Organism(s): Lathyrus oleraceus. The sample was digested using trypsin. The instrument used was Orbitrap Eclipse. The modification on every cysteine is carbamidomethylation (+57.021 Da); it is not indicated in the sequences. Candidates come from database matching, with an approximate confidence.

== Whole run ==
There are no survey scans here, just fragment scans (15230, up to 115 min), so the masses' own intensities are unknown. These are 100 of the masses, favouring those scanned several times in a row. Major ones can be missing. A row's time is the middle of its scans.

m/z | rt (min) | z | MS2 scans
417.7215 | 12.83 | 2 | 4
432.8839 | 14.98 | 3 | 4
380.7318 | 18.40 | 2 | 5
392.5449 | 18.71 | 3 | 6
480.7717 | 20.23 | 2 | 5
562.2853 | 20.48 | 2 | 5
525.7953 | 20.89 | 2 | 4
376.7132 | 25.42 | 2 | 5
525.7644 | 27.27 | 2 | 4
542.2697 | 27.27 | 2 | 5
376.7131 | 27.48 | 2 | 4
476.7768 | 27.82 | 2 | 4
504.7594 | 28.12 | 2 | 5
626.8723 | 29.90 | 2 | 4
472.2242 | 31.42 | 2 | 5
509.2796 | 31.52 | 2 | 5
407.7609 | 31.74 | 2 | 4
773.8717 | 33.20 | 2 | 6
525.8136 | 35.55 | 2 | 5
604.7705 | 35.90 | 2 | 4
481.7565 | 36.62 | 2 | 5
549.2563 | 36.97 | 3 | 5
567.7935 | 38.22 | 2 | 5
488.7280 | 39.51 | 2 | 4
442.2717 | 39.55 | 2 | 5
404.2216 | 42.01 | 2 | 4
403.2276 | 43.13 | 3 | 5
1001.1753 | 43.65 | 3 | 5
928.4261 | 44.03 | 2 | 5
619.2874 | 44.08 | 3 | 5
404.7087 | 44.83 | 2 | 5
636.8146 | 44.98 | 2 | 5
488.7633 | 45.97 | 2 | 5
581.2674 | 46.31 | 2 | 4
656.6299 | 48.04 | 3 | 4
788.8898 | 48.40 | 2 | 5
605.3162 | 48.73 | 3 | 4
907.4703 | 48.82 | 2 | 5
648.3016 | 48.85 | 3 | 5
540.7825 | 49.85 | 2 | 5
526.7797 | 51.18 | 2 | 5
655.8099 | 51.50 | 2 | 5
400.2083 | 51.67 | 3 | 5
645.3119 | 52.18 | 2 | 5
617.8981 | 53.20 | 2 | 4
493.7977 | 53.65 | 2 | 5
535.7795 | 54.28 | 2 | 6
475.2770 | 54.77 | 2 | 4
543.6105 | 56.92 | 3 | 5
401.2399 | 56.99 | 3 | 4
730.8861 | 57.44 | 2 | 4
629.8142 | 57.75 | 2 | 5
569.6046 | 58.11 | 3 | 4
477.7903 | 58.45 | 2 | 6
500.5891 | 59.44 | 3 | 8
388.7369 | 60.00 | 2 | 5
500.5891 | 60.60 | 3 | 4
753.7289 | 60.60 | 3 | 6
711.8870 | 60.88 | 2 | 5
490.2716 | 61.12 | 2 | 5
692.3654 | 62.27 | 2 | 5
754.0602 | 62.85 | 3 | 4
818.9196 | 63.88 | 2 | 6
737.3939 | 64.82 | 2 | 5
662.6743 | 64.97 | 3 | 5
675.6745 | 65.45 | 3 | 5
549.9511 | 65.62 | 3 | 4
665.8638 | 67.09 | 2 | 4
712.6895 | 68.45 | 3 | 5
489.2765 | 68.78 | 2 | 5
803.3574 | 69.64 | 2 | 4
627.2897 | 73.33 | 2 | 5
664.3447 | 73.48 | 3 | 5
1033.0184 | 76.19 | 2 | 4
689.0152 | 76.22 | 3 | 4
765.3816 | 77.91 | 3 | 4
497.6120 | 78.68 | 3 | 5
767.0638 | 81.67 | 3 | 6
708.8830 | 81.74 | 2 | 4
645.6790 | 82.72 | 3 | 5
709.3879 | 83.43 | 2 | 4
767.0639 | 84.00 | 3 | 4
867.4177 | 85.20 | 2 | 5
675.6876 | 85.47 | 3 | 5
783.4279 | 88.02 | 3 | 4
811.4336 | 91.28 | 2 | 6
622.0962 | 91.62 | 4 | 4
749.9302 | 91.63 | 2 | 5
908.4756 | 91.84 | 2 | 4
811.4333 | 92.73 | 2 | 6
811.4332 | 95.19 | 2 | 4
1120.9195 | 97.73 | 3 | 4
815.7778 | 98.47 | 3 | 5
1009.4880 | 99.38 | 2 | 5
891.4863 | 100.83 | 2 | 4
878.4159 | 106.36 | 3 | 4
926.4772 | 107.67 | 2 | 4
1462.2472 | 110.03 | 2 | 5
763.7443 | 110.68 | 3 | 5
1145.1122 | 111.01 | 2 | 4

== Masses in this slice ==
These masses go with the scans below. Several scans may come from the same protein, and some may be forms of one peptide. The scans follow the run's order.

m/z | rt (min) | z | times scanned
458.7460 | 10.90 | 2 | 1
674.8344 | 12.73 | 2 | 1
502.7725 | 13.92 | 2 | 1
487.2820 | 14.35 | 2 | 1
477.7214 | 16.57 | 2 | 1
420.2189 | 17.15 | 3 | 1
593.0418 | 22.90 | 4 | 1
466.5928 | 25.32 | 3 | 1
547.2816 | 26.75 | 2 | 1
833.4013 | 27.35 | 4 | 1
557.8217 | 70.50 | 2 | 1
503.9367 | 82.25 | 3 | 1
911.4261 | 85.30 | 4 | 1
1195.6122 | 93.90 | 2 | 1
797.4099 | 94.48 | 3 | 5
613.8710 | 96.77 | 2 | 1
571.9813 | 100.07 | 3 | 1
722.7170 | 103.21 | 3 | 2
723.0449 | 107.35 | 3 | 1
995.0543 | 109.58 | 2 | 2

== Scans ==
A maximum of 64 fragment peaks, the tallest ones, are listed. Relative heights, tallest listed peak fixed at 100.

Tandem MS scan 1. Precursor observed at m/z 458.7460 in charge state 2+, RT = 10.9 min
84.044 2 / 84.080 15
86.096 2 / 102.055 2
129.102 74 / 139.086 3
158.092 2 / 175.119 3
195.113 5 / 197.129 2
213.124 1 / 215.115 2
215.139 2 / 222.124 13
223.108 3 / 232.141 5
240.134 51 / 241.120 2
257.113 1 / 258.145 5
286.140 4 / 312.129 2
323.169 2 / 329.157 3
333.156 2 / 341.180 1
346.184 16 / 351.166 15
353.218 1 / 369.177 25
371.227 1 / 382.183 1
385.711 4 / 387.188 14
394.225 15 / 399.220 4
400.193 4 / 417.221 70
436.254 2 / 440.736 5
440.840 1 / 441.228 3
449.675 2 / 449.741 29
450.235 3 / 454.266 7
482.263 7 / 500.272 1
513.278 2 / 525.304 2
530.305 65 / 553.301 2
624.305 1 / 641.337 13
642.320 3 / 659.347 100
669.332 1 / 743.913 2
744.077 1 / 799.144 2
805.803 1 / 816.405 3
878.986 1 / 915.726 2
Peptide: EKEIANGR
Estimated confidence: 0.99
From: Chlorophyll a-b binding protein P4, chloroplastic (lhcA-P4, Q9SQL2)
Fragment ions: 175.12 = y1 +R, 232.14 = y2 +G, 346.18 = y3 +N, 417.22 = y4 +A, 530.31 = y5 +I, 659.35 = y6 +E, 394.23 = y7++ +K, 258.15 = b2 +EK, 387.19 = b3 +E, 500.27 = b4 +I, 158.09 = y1-NH3, 215.12 = y2-NH3, 329.16 = y3-NH3, 400.19 = y4-NH3, 513.28 = y5-NH3, 641.34 = y6-H2O, 642.32 = y6-NH3, 385.71 = y7-NH3++, 240.13 = b2-H2O, 241.12 = b2-NH3, 369.18 = b3-H2O, 482.26 = b4-H2O, 553.30 = b5-H2O, 102.06 = a1, 449.74 = p-H2O++, 450.24 = p-NH3++, 353.22 = internal KEI-H2O, 371.23 = internal KEI, 84.04 = immonium E-H2O, 84.08 = immonium K-NH3, 86.10 = immonium L/I

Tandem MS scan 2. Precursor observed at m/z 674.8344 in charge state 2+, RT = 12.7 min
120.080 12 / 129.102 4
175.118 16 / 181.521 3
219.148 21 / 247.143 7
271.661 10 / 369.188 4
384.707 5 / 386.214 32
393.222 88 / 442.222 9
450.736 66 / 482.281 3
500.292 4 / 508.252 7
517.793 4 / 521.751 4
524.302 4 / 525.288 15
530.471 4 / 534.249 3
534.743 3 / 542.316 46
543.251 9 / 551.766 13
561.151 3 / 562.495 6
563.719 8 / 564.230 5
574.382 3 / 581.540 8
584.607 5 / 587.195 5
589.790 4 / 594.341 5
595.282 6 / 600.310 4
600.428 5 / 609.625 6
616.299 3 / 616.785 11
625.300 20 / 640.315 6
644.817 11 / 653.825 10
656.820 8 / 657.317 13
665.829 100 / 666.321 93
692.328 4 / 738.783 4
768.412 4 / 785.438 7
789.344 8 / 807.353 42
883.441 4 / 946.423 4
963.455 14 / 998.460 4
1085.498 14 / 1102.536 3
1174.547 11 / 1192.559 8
Peptide: VFSDDKDRPNR
Estimated confidence: 0.99
From: DUF1995 domain-containing protein (KIW84_064050, A0A9D5A7L0)
Fragment ions: 175.12 = y1 +R, 386.21 = y3 +PN, 542.32 = y4 +R, 785.44 = y6 +KD, 393.22 = y6++, 450.74 = y7++ +D, 508.25 = y8++ +D, 551.77 = y9++ +S, 625.30 = y10++ +F, 247.14 = b2 +VF, 564.23 = b5 +SDD, 692.33 = b6 +K, 807.35 = b7 +D, 963.46 = b8 +R, 1174.55 = b10 +PN, 369.19 = y3-NH3, 524.30 = y4-H2O, 525.29 = y4-NH3, 640.32 = y5-NH3, 768.41 = y6-NH3, 384.71 = y6-NH3++, 883.44 = y7-NH3, 442.22 = y7-NH3++, 998.46 = y8-NH3, 1085.50 = y9-NH3, 543.25 = y9-NH3++, 616.30 = y10-H2O++, 616.79 = y10-NH3++, 789.34 = b7-H2O, 946.42 = b8-NH3, 521.75 = b9-H2O++, 219.15 = a2, 665.83 = p-H2O++, 666.32 = p-NH3++, 120.08 = immonium F

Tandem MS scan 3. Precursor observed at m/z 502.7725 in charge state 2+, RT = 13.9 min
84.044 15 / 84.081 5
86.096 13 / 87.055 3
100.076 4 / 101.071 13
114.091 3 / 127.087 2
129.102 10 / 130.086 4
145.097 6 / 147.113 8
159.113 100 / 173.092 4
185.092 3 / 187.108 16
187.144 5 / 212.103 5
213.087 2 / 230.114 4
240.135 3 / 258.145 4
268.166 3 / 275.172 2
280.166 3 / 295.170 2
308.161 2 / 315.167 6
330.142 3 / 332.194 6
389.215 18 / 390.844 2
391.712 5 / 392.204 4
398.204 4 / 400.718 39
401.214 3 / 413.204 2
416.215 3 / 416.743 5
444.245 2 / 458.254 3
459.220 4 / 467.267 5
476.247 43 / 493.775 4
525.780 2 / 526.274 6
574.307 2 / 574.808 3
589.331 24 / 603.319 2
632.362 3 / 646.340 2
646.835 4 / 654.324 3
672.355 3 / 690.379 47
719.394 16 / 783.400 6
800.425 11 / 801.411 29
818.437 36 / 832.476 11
Peptide: SVQTLSGGQK
Estimated confidence: 0.99
From: ABC transporter I member 10 (KIW84_052005, A0A9D4WQY7)
Fragment ions: 147.11 = y1 +K, 275.17 = y2 +Q, 332.19 = y3 +G, 389.22 = y4 +G, 476.25 = y5 +S, 589.33 = y6 +L, 295.17 = y6++, 690.38 = y7 +T, 818.44 = y8 +Q, 187.11 = b2 +SV, 315.17 = b3 +Q, 416.22 = b4 +T, 129.10 = y1-H2O, 130.09 = y1-NH3, 258.15 = y2-NH3, 459.22 = y5-NH3, 230.11 = y5-NH3++, 800.43 = y8-H2O, 801.41 = y8-NH3, 400.72 = y8-H2O++, 401.21 = y8-NH3++, 398.20 = b4-H2O, 159.11 = a2, 330.14 = internal SGGQ, 84.04 = immonium Q-NH3, 84.08 = immonium K-NH3, 86.10 = immonium L/I, 101.07 = immonium Q

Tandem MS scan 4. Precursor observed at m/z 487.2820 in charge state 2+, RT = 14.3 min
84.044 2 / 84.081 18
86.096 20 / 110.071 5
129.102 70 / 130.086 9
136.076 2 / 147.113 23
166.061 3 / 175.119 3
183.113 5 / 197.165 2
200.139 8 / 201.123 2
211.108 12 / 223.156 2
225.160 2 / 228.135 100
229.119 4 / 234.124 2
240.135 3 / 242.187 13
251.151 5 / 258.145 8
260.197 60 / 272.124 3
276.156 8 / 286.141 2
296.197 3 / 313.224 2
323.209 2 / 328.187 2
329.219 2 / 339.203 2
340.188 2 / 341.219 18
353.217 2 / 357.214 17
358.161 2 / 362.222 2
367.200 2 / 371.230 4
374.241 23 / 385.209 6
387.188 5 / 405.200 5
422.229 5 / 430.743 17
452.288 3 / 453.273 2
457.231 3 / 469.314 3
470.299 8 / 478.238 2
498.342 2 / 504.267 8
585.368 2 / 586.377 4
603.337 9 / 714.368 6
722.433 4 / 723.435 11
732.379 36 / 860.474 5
Peptide: LKEVVEEK
Estimated confidence: 0.99
From: Photosynthetic NDH subunit of subcomplex B 1 (KIW84_076945, A0A9D4VZ51)
Fragment ions: 147.11 = y1 +K, 276.16 = y2 +E, 405.20 = y3 +E, 504.27 = y4 +V, 603.34 = y5 +V, 732.38 = y6 +E, 860.47 = y7 +K, 430.74 = y7++, 242.19 = b2 +LK, 371.23 = b3 +E, 470.30 = b4 +V, 129.10 = y1-H2O, 130.09 = y1-NH3, 258.15 = y2-H2O, 387.19 = y3-H2O, 714.37 = y6-H2O, 422.23 = y7-NH3++, 225.16 = b2-NH3, 353.22 = b3-H2O, 452.29 = b4-H2O, 453.27 = b4-NH3, 328.19 = internal EVV, 339.20 = internal KEV-H2O, 357.21 = internal KEV, 358.16 = internal VEE, 457.23 = internal EVVE, 84.04 = immonium E-H2O, 84.08 = immonium K-NH3, 86.10 = immonium L/I

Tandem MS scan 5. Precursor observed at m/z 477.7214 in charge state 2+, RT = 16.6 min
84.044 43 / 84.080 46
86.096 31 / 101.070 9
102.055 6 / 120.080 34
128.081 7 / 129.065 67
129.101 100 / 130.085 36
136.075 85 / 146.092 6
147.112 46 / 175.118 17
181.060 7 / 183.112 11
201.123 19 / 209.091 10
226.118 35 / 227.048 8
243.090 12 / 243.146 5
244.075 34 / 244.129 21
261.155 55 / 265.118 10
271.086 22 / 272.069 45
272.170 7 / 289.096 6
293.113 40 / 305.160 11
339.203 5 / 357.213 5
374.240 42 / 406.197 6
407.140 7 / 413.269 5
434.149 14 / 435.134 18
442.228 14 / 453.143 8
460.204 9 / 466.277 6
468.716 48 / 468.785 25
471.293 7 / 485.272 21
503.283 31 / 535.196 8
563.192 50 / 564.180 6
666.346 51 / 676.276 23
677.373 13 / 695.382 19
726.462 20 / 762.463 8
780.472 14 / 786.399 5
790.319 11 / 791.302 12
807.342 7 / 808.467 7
Peptide: QCYELNK
Estimated confidence: 0.99
From: Photosynthetic NDH subunit of subcomplex B 1 (KIW84_076945, A0A9D4VZ51)
Fragment ions: 147.11 = y1 +K, 261.16 = y2 +N, 374.24 = y3 +L, 503.28 = y4 +E, 666.35 = y5 +Y, 289.10 = b2 +QC, 129.10 = y1-H2O, 130.09 = y1-NH3, 243.15 = y2-H2O, 244.13 = y2-NH3, 357.21 = y3-NH3, 485.27 = y4-H2O, 271.09 = b2-H2O, 272.07 = b2-NH3, 434.15 = b3-H2O, 435.13 = b3-NH3, 563.19 = b4-H2O, 564.18 = b4-NH3, 676.28 = b5-H2O, 790.32 = b6-H2O, 791.30 = b6-NH3, 101.07 = a1, 468.72 = p-H2O++, 265.12 = internal YE-CO, 293.11 = internal YE, 406.20 = internal YEL, 453.14 = internal CYE, 84.04 = immonium E-H2O, 84.08 = immonium K-NH3, 86.10 = immonium L/I, 102.06 = immonium E, 136.08 = immonium Y

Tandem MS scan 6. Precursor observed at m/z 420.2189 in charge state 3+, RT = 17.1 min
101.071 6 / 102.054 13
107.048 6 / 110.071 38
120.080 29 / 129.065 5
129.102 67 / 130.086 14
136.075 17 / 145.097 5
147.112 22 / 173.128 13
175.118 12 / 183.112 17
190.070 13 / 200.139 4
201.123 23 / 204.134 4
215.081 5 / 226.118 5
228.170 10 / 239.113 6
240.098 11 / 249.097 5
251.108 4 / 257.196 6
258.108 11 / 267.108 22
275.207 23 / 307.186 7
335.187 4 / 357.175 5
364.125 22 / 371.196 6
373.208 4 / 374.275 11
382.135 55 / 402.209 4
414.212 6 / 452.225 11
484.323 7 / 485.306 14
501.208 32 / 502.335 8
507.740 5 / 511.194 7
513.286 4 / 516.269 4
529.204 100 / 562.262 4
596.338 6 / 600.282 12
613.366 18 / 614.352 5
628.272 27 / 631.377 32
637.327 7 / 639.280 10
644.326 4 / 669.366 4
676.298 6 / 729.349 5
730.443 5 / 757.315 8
Peptide: HEDFVEQVKK
Estimated confidence: 0.99
From: mitochondrial processing peptidase (KIW84_034697, A0A9D4Y4M4)
Fragment ions: 147.11 = y1 +K, 275.21 = y2 +K, 374.28 = y3 +V, 502.34 = y4 +Q, 631.38 = y5 +E, 730.44 = y6 +V, 267.11 = b2 +HE, 382.14 = b3 +D, 529.20 = b4 +F, 628.27 = b5 +V, 757.32 = b6 +E, 129.10 = y1-H2O, 130.09 = y1-NH3, 257.20 = y2-H2O, 484.32 = y4-H2O, 485.31 = y4-NH3, 613.37 = y5-H2O, 614.35 = y5-NH3, 307.19 = y5-H2O++, 249.10 = b2-H2O, 364.13 = b3-H2O, 511.19 = b4-H2O, 239.11 = a2, 501.21 = a4, 414.21 = p-H2O+++, 228.17 = internal VK, 240.10 = internal EQ-H2O, 258.11 = internal EQ, 357.18 = internal VEQ, 101.07 = immonium Q, 102.05 = immonium E, 110.07 = immonium H, 120.08 = immonium F

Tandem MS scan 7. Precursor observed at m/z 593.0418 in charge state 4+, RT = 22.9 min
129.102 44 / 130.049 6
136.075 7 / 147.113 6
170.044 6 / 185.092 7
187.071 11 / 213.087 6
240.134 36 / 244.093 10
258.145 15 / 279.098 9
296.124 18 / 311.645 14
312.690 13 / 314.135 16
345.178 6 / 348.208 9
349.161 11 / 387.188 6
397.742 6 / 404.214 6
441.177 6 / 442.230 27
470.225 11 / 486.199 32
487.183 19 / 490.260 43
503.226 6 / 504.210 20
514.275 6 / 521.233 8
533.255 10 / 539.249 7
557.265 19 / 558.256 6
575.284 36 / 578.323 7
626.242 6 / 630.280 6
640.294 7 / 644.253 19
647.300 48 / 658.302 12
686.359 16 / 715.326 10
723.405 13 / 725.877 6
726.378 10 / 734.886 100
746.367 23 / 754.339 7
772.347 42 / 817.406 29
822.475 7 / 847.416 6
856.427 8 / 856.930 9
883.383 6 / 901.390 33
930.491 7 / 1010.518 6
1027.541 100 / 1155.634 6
Peptide: KEPDSTGGEPSEKPIAVNEQEK
Estimated confidence: 0.99
From: Sec-independent protein translocase protein TATA, chloroplastic (KIW84_030328, A0A9D5AZ57)
Fragment ions: 147.11 = y1 +K, 404.21 = y3 +QE, 533.26 = y4 +E, 647.30 = y5 +N, 746.37 = y6 +V, 817.41 = y7 +A, 930.49 = y8 +I, 1027.54 = y9 +P, 514.28 = y9++, 1155.63 = y10 +K, 578.32 = y10++, 686.36 = y12++ +SE, 734.89 = y13++ +P, 490.26 = y13+++, 856.43 = y16++ +GGE, 258.15 = b2 +KE, 470.23 = b4 +PD, 658.30 = b6 +ST, 715.33 = b7 +G, 772.35 = b8 +G, 901.39 = b9 +E, 129.10 = y1-H2O, 387.19 = y3-NH3, 1010.52 = y9-NH3, 725.88 = y13-H2O++, 726.38 = y13-NH3++, 847.42 = y16-H2O++, 240.13 = b2-H2O, 539.25 = b5-H2O, 640.29 = b6-H2O, 349.16 = b7-H2O++, 754.34 = b8-H2O, 883.38 = b9-H2O, 442.23 = a4, 185.09 = internal PS, 187.07 = internal GE, 213.09 = internal PD, 244.09 = internal NE, 296.12 = internal EPS-H2O, 314.14 = internal EPS, 345.18 = internal SEK, 856.93 = y16++ M+1

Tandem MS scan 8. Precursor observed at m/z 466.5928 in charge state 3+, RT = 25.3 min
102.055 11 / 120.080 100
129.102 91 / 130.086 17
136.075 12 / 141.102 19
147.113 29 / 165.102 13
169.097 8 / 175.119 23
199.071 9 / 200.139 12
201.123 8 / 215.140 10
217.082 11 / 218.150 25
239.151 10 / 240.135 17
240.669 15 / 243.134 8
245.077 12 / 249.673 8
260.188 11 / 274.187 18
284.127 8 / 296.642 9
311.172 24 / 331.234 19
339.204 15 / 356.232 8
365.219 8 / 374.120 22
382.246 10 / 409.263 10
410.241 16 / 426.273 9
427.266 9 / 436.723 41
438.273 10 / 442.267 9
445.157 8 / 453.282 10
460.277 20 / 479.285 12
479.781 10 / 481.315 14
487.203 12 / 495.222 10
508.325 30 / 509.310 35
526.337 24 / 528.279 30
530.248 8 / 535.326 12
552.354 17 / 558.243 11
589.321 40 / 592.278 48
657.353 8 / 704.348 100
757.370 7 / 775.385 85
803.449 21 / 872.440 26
Peptide: QKVVAPAN[Deamidated]EELAK
Estimated confidence: 0.98
From: Chlorophyll a-b binding protein, chloroplastic (KIW84_013191, A0A9D5GXR9)
Fragment ions: 147.11 = y1 +K, 218.15 = y2 +A, 331.23 = y3 +L, 460.28 = y4 +E, 589.32 = y5 +E, 704.35 = y6 +N[Deamidated], 775.39 = y7 +A, 872.44 = y8 +P, 436.72 = y8++, 356.23 = b3 +QKV, 526.34 = b5 +VA, 129.10 = y1-H2O, 130.09 = y1-NH3, 200.14 = y2-H2O, 201.12 = y2-NH3, 442.27 = y4-H2O, 757.37 = y7-H2O, 239.15 = b2-H2O, 240.14 = b2-NH3, 120.08 = b2-H2O++, 339.20 = b3-NH3, 438.27 = b4-NH3, 508.33 = b5-H2O, 509.31 = b5-NH3, 141.10 = internal AP-CO, 169.10 = internal AP, 215.14 = internal EL-CO, 217.08 = internal N[Deamidated]E-CO, 243.13 = internal EL, 245.08 = internal N[Deamidated]E, 284.13 = internal PAN[Deamidated], 374.12 = internal N[Deamidated]EE, 445.16 = internal AN[Deamidated]EE, 487.20 = internal N[Deamidated]EEL, 102.06 = immonium E

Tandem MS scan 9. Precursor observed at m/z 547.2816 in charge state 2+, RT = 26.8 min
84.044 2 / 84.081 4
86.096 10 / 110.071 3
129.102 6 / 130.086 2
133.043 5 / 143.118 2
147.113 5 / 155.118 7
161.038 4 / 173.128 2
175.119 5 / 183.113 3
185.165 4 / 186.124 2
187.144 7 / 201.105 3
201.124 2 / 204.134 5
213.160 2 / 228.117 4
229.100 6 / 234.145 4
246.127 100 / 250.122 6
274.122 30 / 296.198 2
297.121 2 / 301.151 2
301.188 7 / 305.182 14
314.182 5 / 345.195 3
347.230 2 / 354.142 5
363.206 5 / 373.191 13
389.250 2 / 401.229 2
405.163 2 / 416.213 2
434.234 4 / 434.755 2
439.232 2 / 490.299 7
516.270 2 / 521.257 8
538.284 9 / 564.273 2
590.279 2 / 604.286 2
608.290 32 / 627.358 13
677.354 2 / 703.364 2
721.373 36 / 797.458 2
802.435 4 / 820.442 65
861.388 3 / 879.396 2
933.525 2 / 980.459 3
Peptide: CIVISSETGK
Estimated confidence: 0.99
From: Photosynthetic NDH subunit of subcomplex B 1 (KIW84_076945, A0A9D4VZ51)
Fragment ions: 147.11 = y1 +K, 204.13 = y2 +G, 305.18 = y3 +T, 521.26 = y5 +SE, 608.29 = y6 +S, 721.37 = y7 +I, 820.44 = y8 +V, 933.53 = y9 +I, 274.12 = b2 +CI, 373.19 = b3 +V, 129.10 = y1-H2O, 130.09 = y1-NH3, 186.12 = y2-H2O, 416.21 = y4-H2O, 590.28 = y6-H2O, 703.36 = y7-H2O, 802.44 = y8-H2O, 133.04 = a1, 246.13 = a2, 345.20 = a3, 173.13 = internal IS-CO, 183.11 = internal IS-H2O, 185.17 = internal IV-CO, 201.12 = internal IS, 213.16 = internal IV, 405.16 = internal SSET, 84.04 = immonium E-H2O, 84.08 = immonium K-NH3, 86.10 = immonium L/I

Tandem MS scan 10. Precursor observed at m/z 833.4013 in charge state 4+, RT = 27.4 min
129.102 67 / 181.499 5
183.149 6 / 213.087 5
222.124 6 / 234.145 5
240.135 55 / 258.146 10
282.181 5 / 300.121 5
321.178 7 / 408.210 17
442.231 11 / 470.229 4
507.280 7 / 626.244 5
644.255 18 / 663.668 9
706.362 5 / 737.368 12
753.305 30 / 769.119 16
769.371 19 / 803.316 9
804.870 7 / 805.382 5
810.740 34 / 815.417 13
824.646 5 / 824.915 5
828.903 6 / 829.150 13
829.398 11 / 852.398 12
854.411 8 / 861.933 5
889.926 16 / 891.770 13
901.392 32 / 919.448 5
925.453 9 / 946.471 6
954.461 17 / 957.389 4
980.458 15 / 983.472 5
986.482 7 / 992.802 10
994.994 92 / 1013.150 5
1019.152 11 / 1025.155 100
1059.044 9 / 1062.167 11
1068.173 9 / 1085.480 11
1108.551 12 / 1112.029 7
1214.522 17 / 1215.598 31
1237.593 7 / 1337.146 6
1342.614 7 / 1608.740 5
Relative to scan 7, this peptide measures about 961.44 Da heavier. Shared peaks include scan 7's b2, b4 and b9. Moved by the same mass, divided by the ion's charge: scan 7's y1 to 1108.55 (y10 here), y5 to 1608.74 (y14 here), y9++ to 994.99 (y18++ here), y10++ to 1059.04 (y19++ here), y13++ to 1215.60 (y22++ here).
Peptide: KEPDSTGGEPSEKPIAVNEQEKQDTEVSSSK
Estimated confidence: 0.99
From: Sec-independent protein translocase protein TATA, chloroplastic (KIW84_030328, A0A9D5AZ57)
Fragment ions: 234.15 = y2 +SK, 321.18 = y3 +S, 408.21 = y4 +S, 507.28 = y5 +V, 737.37 = y7 +TE, 852.40 = y8 +D, 980.46 = y9 +Q, 1108.55 = y10 +K, 1237.59 = y11 +E, 1608.74 = y14 +NEQ, 804.87 = y14++, 854.41 = y15++ +V, 889.93 = y16++ +A, 946.47 = y17++ +I, 994.99 = y18++ +P, 663.67 = y18+++, 1059.04 = y19++ +K, 706.36 = y19+++, 1215.60 = y22++ +PSE, 810.74 = y22+++, 1337.15 = y25++ +GGE, 891.77 = y25+++, 925.45 = y26+++ +T, 954.46 = y27+++ +S, 992.80 = y28+++ +D, 1025.16 = y29+++ +P, 769.12 = y29++++, 1068.17 = y30+++ +E, 258.15 = b2 +KE, 470.23 = b4 +PD, 901.39 = b9, 1085.48 = b11 +PS, 1214.52 = b12 +E, 1342.61 = b13 +K, 861.93 = b17++, 983.47 = b19++ +NE, 1112.03 = b21++ +QE, 1062.17 = b30+++, 129.10 = y1-H2O, 986.48 = y18-NH3++, 240.14 = b2-H2O, 442.23 = a4, 828.90 = p-H2O++++, 829.15 = p-NH3++++, 213.09 = internal PD, 282.18 = internal PIA, 300.12 = internal PDS, 769.37 = y29++++ M+1, 829.40 = p-NH3++++ M+1

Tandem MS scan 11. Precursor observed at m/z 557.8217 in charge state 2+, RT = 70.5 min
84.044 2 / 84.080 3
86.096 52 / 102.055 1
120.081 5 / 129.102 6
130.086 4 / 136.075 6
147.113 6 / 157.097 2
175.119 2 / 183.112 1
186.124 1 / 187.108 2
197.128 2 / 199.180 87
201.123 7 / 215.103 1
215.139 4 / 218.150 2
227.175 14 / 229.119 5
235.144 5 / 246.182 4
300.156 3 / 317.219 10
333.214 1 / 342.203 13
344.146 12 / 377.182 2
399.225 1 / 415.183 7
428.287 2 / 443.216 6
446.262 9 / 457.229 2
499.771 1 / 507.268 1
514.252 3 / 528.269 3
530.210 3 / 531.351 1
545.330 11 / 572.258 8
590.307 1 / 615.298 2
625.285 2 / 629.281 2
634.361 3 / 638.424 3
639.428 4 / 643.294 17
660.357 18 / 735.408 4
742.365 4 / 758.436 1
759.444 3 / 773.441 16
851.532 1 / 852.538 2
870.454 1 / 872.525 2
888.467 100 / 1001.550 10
Peptide: LIDIDVEAVK
Estimated confidence: 0.99
From: Photosynthetic NDH subunit of subcomplex B 1 (KIW84_076945, A0A9D4VZ51)
Fragment ions: 147.11 = y1 +K, 246.18 = y2 +V, 317.22 = y3 +A, 446.26 = y4 +E, 545.33 = y5 +V, 660.36 = y6 +D, 773.44 = y7 +I, 888.47 = y8 +D, 1001.55 = y9 +I, 227.18 = b2 +LI, 342.20 = b3 +D, 129.10 = y1-H2O, 130.09 = y1-NH3, 870.45 = y8-H2O, 199.18 = a2, 187.11 = internal DV-CO, 201.12 = internal ID-CO, 215.10 = internal DV, 229.12 = internal ID, 300.16 = internal VEA, 344.15 = internal DID, 399.23 = internal VEAV, 415.18 = internal DVEA, 443.22 = internal DIDV, 457.23 = internal IDID, 84.04 = immonium E-H2O, 84.08 = immonium K-NH3, 86.10 = immonium L/I, 102.06 = immonium E
Probable second peptide in the scan: YVNVPLPIAK [z=2] - 218.15 = y2, 377.18 = b3, 428.29 = y4, 638.42 = y6, 851.53 = y8

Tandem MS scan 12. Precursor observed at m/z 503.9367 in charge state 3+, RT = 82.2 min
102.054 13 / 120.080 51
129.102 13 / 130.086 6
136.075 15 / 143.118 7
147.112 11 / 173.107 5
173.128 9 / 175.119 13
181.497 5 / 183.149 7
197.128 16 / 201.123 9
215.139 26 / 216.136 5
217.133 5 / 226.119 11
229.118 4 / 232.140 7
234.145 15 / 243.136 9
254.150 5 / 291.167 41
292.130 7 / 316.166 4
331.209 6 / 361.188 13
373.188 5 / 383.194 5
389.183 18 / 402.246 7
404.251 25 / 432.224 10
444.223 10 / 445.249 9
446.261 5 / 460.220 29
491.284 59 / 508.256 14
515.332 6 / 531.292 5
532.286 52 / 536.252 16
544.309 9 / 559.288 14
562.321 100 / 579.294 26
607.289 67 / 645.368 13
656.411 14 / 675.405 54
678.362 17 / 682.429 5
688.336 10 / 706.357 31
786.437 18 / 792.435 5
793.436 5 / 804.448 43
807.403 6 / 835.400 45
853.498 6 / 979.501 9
Peptide: FPAGYAVEIASLGSK
Estimated confidence: 0.99
From: Photosynthetic NDH subunit of subcomplex B 1 (KIW84_076945, A0A9D4VZ51)
Fragment ions: 147.11 = y1 +K, 234.15 = y2 +S, 291.17 = y3 +G, 404.25 = y4 +L, 491.28 = y5 +S, 562.32 = y6 +A, 675.41 = y7 +I, 804.45 = y8 +E, 316.17 = b3 +FPA, 373.19 = b4 +G, 536.25 = b5 +Y, 607.29 = b6 +A, 706.36 = b7 +V, 835.40 = b8 +E, 129.10 = y1-H2O, 130.09 = y1-NH3, 216.14 = y2-H2O, 544.31 = y6-H2O, 786.44 = y8-H2O, 217.13 = a2, 508.26 = a5, 579.29 = a6, 678.36 = a7, 807.40 = a8, 173.13 = internal SL-CO, 201.12 = internal SL, 215.14 = internal EI-CO, 226.12 = internal PAG, 229.12 = internal VE, 243.14 = internal EI, 292.13 = internal AGY, 389.18 = internal PAGY, 460.22 = internal PAGYA, 559.29 = internal PAGYAV, 102.05 = immonium E, 120.08 = immonium F, 136.08 = immonium Y

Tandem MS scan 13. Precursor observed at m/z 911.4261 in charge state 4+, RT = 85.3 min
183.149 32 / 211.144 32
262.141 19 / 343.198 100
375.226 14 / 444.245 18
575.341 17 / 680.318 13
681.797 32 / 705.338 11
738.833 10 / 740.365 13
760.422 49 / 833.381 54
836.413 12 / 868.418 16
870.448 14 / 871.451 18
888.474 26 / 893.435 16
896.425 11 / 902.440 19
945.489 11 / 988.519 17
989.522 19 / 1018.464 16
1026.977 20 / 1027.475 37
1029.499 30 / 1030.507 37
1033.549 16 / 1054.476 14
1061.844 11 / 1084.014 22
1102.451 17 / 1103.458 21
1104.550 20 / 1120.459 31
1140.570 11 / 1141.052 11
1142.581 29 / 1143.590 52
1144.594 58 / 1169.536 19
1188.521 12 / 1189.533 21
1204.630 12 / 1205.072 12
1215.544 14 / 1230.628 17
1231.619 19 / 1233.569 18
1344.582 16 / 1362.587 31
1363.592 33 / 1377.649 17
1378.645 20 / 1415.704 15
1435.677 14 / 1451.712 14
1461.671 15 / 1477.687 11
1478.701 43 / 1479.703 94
Peptide: EYAGRPDTDDIEILFDN[Deamidated]KEDAESEQGQSLLDK via the M+1 peak
Estimated confidence: 0.80
Also possible: EYAGRPDTDDIEILFDNKEDAESEQGQSLLDK via the M+2 peak, probability 0.10
From: DUF1995 domain-containing protein (KIW84_064050, A0A9D5A7L0)
Fragment ions for the leading candidate: 262.14 = y2 +DK, 375.23 = y3 +L, 575.34 = y5 +SL, 760.42 = y7 +GQ, 888.47 = y8 +Q, 1104.55 = y10 +SE, 896.43 = y16++, 1027.48 = y18++ +FD, 1084.01 = y19++ +L, 1140.57 = y20++ +I, 1205.07 = y21++ +E, 1120.46 = b10, 1362.59 = b12 +IE, 681.80 = b12++, 868.42 = b15++ +ILF, 1169.54 = b20++, 343.20 = y6-H2O++, 871.45 = y8-NH3, 1018.46 = y18-H2O++, 1102.45 = b10-H2O, 1215.54 = b11-H2O, 1344.58 = b12-H2O, 1103.46 = b10-H2O M+1, 1363.59 = b12 M+1

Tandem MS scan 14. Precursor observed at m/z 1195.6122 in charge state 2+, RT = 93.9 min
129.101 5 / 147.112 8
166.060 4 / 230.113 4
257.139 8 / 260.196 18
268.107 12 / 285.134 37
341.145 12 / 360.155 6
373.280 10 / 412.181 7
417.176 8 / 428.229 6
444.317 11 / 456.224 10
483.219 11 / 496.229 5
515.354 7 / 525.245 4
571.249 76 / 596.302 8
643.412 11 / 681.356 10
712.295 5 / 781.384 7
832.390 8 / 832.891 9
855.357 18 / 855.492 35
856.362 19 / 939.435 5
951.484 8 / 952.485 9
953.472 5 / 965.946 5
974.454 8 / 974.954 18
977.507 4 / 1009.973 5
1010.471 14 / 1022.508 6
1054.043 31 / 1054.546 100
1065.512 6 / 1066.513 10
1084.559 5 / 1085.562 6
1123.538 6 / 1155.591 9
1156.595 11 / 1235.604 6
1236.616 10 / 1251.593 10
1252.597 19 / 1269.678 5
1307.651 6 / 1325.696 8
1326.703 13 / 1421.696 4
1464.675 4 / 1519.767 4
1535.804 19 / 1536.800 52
Peptide: FHPGGPFDPLGLANDPDQAAILK
Estimated confidence: 0.99
From: Chlorophyll a-b binding protein, chloroplastic (KIW84_013191, A0A9D5GXR9)
Fragment ions: 147.11 = y1 +K, 260.20 = y2 +L, 373.28 = y3 +I, 444.32 = y4 +A, 515.35 = y5 +A, 643.41 = y6 +Q, 855.49 = y8 +PD, 1084.56 = y10 +ND, 1155.59 = y11 +A, 1325.70 = y13 +GL, 285.13 = b2 +FH, 496.23 = b5 +PGG, 1065.51 = b10, 129.10 = y1-H2O, 257.14 = a2, 341.15 = internal PDQ, 360.16 = internal PFD, 412.18 = internal PDQA, 417.18 = internal GPFD, 456.22 = internal PGGPF, 483.22 = internal PDQAA, 571.25 = internal PGGPFD, 596.30 = internal PDQAAI, 1085.56 = y10 M+1, 1156.60 = y11 M+1

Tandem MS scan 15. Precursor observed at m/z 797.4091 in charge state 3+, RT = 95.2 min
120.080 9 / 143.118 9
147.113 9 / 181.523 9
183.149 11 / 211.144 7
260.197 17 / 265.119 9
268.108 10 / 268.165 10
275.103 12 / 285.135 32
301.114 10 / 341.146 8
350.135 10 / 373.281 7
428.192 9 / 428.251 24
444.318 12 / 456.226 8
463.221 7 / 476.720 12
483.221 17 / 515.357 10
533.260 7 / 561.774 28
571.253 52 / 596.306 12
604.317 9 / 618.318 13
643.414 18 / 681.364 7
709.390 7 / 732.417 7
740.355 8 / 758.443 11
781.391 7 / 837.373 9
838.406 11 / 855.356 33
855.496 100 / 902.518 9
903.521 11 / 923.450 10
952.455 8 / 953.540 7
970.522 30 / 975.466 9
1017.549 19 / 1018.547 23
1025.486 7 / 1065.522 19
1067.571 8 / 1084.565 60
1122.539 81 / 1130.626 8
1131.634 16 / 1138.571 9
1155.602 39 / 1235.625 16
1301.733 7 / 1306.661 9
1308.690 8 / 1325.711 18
The same neutral mass as scan 14, in a different charge state. Shared peaks include that scan's y3, y4, y5, y6, y8, y10, y11 and y13.
Peptide: FHPGGPFDPLGLANDPDQAAILK
Estimated confidence: 0.99
From: Chlorophyll a-b binding protein, chloroplastic (KIW84_013191, A0A9D5GXR9)
Fragment ions: 147.11 = y1 +K, 260.20 = y2 +L, 373.28 = y3 +I, 444.32 = y4 +A, 515.36 = y5 +A, 643.41 = y6 +Q, 758.44 = y7 +D, 855.50 = y8 +P, 428.25 = y8++, 970.52 = y9 +D, 1084.57 = y10 +N, 1155.60 = y11 +A, 1325.71 = y13 +GL, 285.14 = b2 +FH, 740.36 = b7, 428.19 = b8++ +D, 476.72 = b9++ +P, 1065.52 = b10 +L, 533.26 = b10++, 1122.54 = b11 +G, 561.77 = b11++, 1235.63 = b12 +L, 618.32 = b12++, 1306.66 = b13 +A, 1138.57 = y11-NH3, 1308.69 = y13-NH3, 837.37 = b8-H2O, 183.15 = internal PL-CO, 211.14 = internal PL, 268.17 = internal PLG, 301.11 = internal AND, 341.15 = internal PDQ, 456.23 = internal PGGPF, 483.22 = internal PDQAA, 571.25 = internal PGGPFD, 596.31 = internal PDQAAI, 120.08 = immonium F

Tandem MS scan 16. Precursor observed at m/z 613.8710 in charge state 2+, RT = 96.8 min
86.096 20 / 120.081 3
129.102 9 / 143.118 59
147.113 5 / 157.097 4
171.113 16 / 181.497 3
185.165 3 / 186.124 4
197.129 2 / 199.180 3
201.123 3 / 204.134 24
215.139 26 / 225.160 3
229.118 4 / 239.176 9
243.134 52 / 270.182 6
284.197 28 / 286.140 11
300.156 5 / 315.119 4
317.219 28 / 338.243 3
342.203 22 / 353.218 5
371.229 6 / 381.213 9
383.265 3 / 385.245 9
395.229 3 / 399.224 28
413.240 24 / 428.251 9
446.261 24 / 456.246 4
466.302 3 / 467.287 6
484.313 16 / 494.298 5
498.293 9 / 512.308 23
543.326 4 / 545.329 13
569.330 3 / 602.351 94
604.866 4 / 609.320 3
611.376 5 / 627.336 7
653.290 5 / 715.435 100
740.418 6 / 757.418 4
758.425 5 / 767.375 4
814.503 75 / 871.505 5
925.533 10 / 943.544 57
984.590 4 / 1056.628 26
Peptide: GILEVIGVEIGK
Estimated confidence: 0.99
From: Uncharacterized protein (KIW84_034414, A0A9D5B4C4)
Fragment ions: 147.11 = y1 +K, 204.13 = y2 +G, 317.22 = y3 +I, 446.26 = y4 +E, 545.33 = y5 +V, 602.35 = y6 +G, 715.44 = y7 +I, 814.50 = y8 +V, 943.54 = y9 +E, 1056.63 = y10 +L, 171.11 = b2 +GI, 284.20 = b3 +L, 413.24 = b4 +E, 512.31 = b5 +V, 129.10 = y1-H2O, 186.12 = y2-H2O, 428.25 = y4-H2O, 925.53 = y9-H2O, 395.23 = b4-H2O, 494.30 = b5-H2O, 143.12 = a2, 385.25 = a4, 484.31 = a5, 604.87 = p-H2O++, 157.10 = internal GV, 201.12 = internal EV-CO, 215.14 = internal LE-CO, 229.12 = internal EV, 243.13 = internal LE, 270.18 = internal VIG, 286.14 = internal GVE, 300.16 = internal EIG, 342.20 = internal LEV, 399.22 = internal EVIG, 86.10 = immonium L/I

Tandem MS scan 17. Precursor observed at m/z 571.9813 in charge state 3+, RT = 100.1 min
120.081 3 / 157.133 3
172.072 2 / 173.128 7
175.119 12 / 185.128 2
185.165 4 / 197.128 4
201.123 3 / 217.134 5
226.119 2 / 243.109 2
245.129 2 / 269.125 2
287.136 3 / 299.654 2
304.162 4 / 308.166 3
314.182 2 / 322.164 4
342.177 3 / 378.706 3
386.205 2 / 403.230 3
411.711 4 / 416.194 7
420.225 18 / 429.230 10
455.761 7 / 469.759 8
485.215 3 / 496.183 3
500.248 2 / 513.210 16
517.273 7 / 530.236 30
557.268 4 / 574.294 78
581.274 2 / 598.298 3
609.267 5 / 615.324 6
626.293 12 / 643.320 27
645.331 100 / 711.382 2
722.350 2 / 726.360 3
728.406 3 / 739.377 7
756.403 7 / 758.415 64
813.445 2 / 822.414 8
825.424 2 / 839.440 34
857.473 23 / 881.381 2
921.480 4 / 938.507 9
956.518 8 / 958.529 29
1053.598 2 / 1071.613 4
Peptide: PFGNNLLTVIAGNVER
Estimated confidence: 0.99
From: Chlorophyll a-b binding protein, chloroplastic (KIW84_013191, A0A9D5GXR9)
Fragment ions: 175.12 = y1 +R, 304.16 = y2 +E, 403.23 = y3 +V, 517.27 = y4 +N, 574.29 = y5 +G, 645.33 = y6 +A, 758.42 = y7 +I, 958.53 = y9 +TV, 1071.61 = y10 +L, 245.13 = b2 +PF, 416.19 = b4 +GN, 530.24 = b5 +N, 643.32 = b6 +L, 756.40 = b7 +L, 956.52 = b9 +TV, 287.14 = y2-NH3, 386.21 = y3-NH3, 500.25 = y4-NH3, 557.27 = y5-NH3, 1053.60 = y10-H2O, 513.21 = b5-NH3, 626.29 = b6-NH3, 739.38 = b7-NH3, 839.44 = b8-H2O, 938.51 = b9-H2O, 217.13 = a2, 615.32 = a6, 728.41 = a7, 857.47 = p++, 157.13 = internal IA-CO, 172.07 = internal GN, 173.13 = internal TV-CO, 185.13 = internal IA, 201.12 = internal TV, 243.11 = internal AGN, 342.18 = internal NNL, 120.08 = immonium F

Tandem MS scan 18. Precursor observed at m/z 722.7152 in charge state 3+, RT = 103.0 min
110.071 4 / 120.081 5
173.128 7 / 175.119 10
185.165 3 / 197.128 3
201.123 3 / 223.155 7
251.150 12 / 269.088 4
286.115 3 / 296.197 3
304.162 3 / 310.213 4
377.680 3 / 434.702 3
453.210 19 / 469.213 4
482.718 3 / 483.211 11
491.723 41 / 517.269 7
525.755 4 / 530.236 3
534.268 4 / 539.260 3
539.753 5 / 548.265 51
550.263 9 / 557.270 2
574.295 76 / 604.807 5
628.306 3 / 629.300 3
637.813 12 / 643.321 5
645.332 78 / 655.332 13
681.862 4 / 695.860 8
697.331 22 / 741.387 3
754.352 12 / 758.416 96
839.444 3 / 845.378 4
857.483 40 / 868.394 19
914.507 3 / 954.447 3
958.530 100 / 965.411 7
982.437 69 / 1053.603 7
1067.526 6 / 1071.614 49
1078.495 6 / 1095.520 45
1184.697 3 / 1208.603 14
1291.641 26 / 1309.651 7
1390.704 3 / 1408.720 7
Against scan 17, the neutral mass is about 452.20 Da heavier. Shared peaks include scan 17's y1, y2, y4, y5, y6, y7, y9 and y10. Moved by the same mass: scan 17's b2 to 697.33 (b6 here), b4 to 868.39 (b8 here), b5 to 982.44 (b9 here), b6 to 1095.52 (b10 here), b7 to 1208.60 (b11 here).
Peptide: HLSDPFGNNLLTVIAGNVER
Estimated confidence: 0.99
From: Chlorophyll a-b binding protein, chloroplastic (KIW84_013191, A0A9D5GXR9)
Fragment ions: 175.12 = y1 +R, 304.16 = y2 +E, 517.27 = y4 +NV, 574.30 = y5 +G, 645.33 = y6 +A, 758.42 = y7 +I, 857.48 = y8 +V, 958.53 = y9 +T, 1071.61 = y10 +L, 1184.70 = y11 +L, 251.15 = b2 +HL, 453.21 = b4 +SD, 550.26 = b5 +P, 697.33 = b6 +F, 754.35 = b7 +G, 377.68 = b7++, 868.39 = b8 +N, 434.70 = b8++, 982.44 = b9 +N, 491.72 = b9++, 1095.52 = b10 +L, 548.27 = b10++, 1208.60 = b11 +L, 604.81 = b11++, 1309.65 = b12 +T, 655.33 = b12++, 1408.72 = b13 +V, 557.27 = y5-NH3, 628.31 = y6-NH3, 741.39 = y7-NH3, 1053.60 = y10-H2O, 965.41 = b9-NH3, 482.72 = b9-H2O++, 483.21 = b9-NH3++, 1078.50 = b10-NH3, 539.26 = b10-H2O++, 539.75 = b10-NH3++, 1291.64 = b12-H2O, 1390.70 = b13-H2O, 695.86 = b13-H2O++, 223.16 = a2, 954.45 = a9, 1067.53 = a10, 173.13 = internal LS-CO, 201.12 = internal LS, 286.12 = internal GNN, 530.24 = internal PFGNN, 643.32 = internal PFGNNL, 110.07 = immonium H, 120.08 = immonium F

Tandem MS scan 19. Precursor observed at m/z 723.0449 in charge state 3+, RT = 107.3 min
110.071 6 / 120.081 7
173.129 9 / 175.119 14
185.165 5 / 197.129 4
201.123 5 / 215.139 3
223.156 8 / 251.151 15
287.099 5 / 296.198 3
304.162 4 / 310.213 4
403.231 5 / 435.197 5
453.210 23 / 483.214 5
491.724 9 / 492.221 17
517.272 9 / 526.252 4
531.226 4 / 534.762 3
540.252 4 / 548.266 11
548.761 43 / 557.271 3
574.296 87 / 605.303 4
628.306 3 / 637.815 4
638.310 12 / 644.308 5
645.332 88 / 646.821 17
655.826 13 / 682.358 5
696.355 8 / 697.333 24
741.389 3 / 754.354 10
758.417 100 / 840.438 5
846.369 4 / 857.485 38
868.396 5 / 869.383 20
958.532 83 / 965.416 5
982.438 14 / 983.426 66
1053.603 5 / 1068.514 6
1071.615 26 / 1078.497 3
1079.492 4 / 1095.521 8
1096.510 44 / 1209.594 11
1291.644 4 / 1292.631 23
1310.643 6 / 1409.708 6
Against scan 18, this peptide measures about 0.99 Da heavier. Recurring here: that scan's y2, y4, y5, y6, y7, y8, y9 and y10. Moved by the same mass, divided by the ion's charge: scan 18's b8 to 869.38, b8++ to 435.20, b9 to 983.43, b9++ to 492.22, b10 to 1096.51.
Peptide: HLSDPFGN[Deamidated]NLLTVIAGNVER
Estimated confidence: 0.50
Also possible: HLSDPFGNN[Deamidated]LLTVIAGNVER, probability 0.45
From: Chlorophyll a-b binding protein, chloroplastic (KIW84_013191, A0A9D5GXR9)
Fragment ions for the leading candidate: 175.12 = y1 +R, 304.16 = y2 +E, 403.23 = y3 +V, 517.27 = y4 +N, 574.30 = y5 +G, 645.33 = y6 +A, 758.42 = y7 +I, 857.49 = y8 +V, 958.53 = y9 +T, 1071.62 = y10 +L, 251.15 = b2 +HL, 453.21 = b4 +SD, 697.33 = b6 +PF, 754.35 = b7 +G, 869.38 = b8 +N[Deamidated], 435.20 = b8++, 983.43 = b9 +N, 492.22 = b9++, 1096.51 = b10 +L, 548.76 = b10++, 1209.59 = b11 +L, 605.30 = b11++, 1310.64 = b12 +T, 655.83 = b12++, 1409.71 = b13 +V, 557.27 = y5-NH3, 628.31 = y6-NH3, 741.39 = y7-NH3, 1053.60 = y10-H2O, 965.42 = b9-H2O, 483.21 = b9-H2O++, 1078.50 = b10-H2O, 1079.49 = b10-NH3, 1292.63 = b12-H2O, 646.82 = b12-H2O++, 696.36 = b13-H2O++, 223.16 = a2, 1068.51 = a10, 173.13 = internal LS-CO, 197.13 = internal LT-H2O, 201.12 = internal LS, 215.14 = internal LT, 287.10 = internal GN[Deamidated]N, 644.31 = internal PFGN[Deamidated]NL, 110.07 = immonium H, 120.08 = immonium F

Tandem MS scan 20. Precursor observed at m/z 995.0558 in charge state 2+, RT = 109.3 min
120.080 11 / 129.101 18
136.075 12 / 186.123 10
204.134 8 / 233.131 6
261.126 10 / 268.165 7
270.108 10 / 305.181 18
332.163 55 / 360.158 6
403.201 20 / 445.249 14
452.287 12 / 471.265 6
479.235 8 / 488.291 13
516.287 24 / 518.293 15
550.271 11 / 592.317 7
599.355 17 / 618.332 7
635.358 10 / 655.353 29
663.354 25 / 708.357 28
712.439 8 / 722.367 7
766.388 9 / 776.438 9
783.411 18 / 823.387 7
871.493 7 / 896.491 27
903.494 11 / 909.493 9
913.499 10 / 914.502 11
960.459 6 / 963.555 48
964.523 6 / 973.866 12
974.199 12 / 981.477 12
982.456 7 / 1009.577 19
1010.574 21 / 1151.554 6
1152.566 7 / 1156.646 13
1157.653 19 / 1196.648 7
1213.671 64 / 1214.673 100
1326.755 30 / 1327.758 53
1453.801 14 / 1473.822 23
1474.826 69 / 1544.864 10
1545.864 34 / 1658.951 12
Peptide: LAM[Oxidation]LAFLGFIIQHNVTGK
Estimated confidence: 0.99
From: Chlorophyll a-b binding protein P4, chloroplastic (lhcA-P4, Q9SQL2)
Fragment ions: 204.13 = y2 +GK, 305.18 = y3 +T, 518.29 = y5 +NV, 655.35 = y6 +H, 783.41 = y7 +Q, 896.49 = y8 +I, 1009.58 = y9 +I, 1156.65 = y10 +F, 1213.67 = y11 +G, 1326.76 = y12 +L, 1473.82 = y13 +F, 1544.86 = y14 +A, 332.16 = b3 +LAM[Oxidation], 445.25 = b4 +L, 516.29 = b5 +A, 663.35 = b6 +F, 776.44 = b7 +L, 129.10 = y1-H2O, 186.12 = y2-H2O, 766.39 = y7-NH3, 1196.65 = y11-NH3, 268.17 = b3-CH4SO, 452.29 = b5-CH4SO, 599.36 = b6-CH4SO, 712.44 = b7-CH4SO, 1453.80 = b13-H2O, 488.29 = a5, 635.36 = a6, 403.20 = internal AM[Oxidation]LA, 479.24 = internal M[Oxidation]LAF, 120.08 = immonium F, 1010.57 = y9 M+1, 1157.65 = y10 M+1

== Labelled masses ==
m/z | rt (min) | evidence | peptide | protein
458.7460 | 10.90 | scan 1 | EKEIANGR | lhcA-P4
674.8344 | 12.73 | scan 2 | VFSDDKDRPNR | DUF1995 domain-containing protein (A0A9D5A7L0)
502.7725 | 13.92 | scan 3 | SVQTLSGGQK | ABC transporter I member 10 (A0A9D4WQY7)
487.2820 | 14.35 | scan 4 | LKEVVEEK | Photosynthetic NDH subunit of subcomplex B 1 (A0A9D4VZ51)
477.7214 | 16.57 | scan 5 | QCYELNK | Photosynthetic NDH subunit of subcomplex B 1 (A0A9D4VZ51)
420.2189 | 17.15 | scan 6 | HEDFVEQVKK | mitochondrial processing peptidase (A0A9D4Y4M4)
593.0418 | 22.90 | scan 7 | KEPDSTGGEPSEKPIAVNEQEK | Sec-independent protein translocase protein TATA, chloroplastic (A0A9D5AZ57)
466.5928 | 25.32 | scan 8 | QKVVAPAN[Deamidated]EELAK | Chlorophyll a-b binding protein, chloroplastic (A0A9D5GXR9)
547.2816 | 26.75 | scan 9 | CIVISSETGK | Photosynthetic NDH subunit of subcomplex B 1 (A0A9D4VZ51)
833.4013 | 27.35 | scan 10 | KEPDSTGGEPSEKPIAVNEQEKQDTEVSSSK | Sec-independent protein translocase protein TATA, chloroplastic (A0A9D5AZ57)
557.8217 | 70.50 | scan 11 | LIDIDVEAVK | Photosynthetic NDH subunit of subcomplex B 1 (A0A9D4VZ51)
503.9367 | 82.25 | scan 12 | FPAGYAVEIASLGSK | Photosynthetic NDH subunit of subcomplex B 1 (A0A9D4VZ51)
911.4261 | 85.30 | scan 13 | EYAGRPDTDDIEILFDN[Deamidated]KEDAESEQGQSLLDK via the M+1 peak (uncertain) | DUF1995 domain-containing protein (A0A9D5A7L0)
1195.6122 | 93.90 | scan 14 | FHPGGPFDPLGLANDPDQAAILK | Chlorophyll a-b binding protein, chloroplastic (A0A9D5GXR9)
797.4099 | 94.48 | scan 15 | FHPGGPFDPLGLANDPDQAAILK | Chlorophyll a-b binding protein, chloroplastic (A0A9D5GXR9)
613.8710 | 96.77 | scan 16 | GILEVIGVEIGK | Uncharacterized protein (A0A9D5B4C4)
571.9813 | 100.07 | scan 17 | PFGNNLLTVIAGNVER | Chlorophyll a-b binding protein, chloroplastic (A0A9D5GXR9)
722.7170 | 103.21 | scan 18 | HLSDPFGNNLLTVIAGNVER | Chlorophyll a-b binding protein, chloroplastic (A0A9D5GXR9)
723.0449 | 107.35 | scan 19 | HLSDPFGN[Deamidated]NLLTVIAGNVER (site uncertain) | Chlorophyll a-b binding protein, chloroplastic (A0A9D5GXR9)
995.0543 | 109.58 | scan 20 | LAM[Oxidation]LAFLGFIIQHNVTGK | lhcA-P4

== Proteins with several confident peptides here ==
- Scans 1 and 20: 2 peptides of Chlorophyll a-b binding protein P4, chloroplastic (lhcA-P4, Q9SQL2). These scans cover residues 202-227 of its 252 residues.
- Scans 2 and 13: 2 peptides of DUF1995 domain-containing protein (KIW84_064050, A0A9D5A7L0). These scans cover residues 284-294 and 300-331 of its 346 residues.
- Scans 4, 5, 9, 11 and 12: 5 peptides of Photosynthetic NDH subunit of subcomplex B 1 (KIW84_076945, A0A9D4VZ51). These scans cover residues 105-119, 167-173, 296-303 and 437-456 of its 469 residues.
- Scans 7 and 10: 2 peptides of Sec-independent protein translocase protein TATA, chloroplastic (KIW84_030328, A0A9D5AZ57). These scans cover residues 113-143 of its 146 residues.
- Scans 8, 14, 15, 17, 18 and 19: 4 peptides of Chlorophyll a-b binding protein, chloroplastic (KIW84_013191, A0A9D5GXR9). These scans cover residues 57-69, 208-230 and 265-284 of its 288 residues.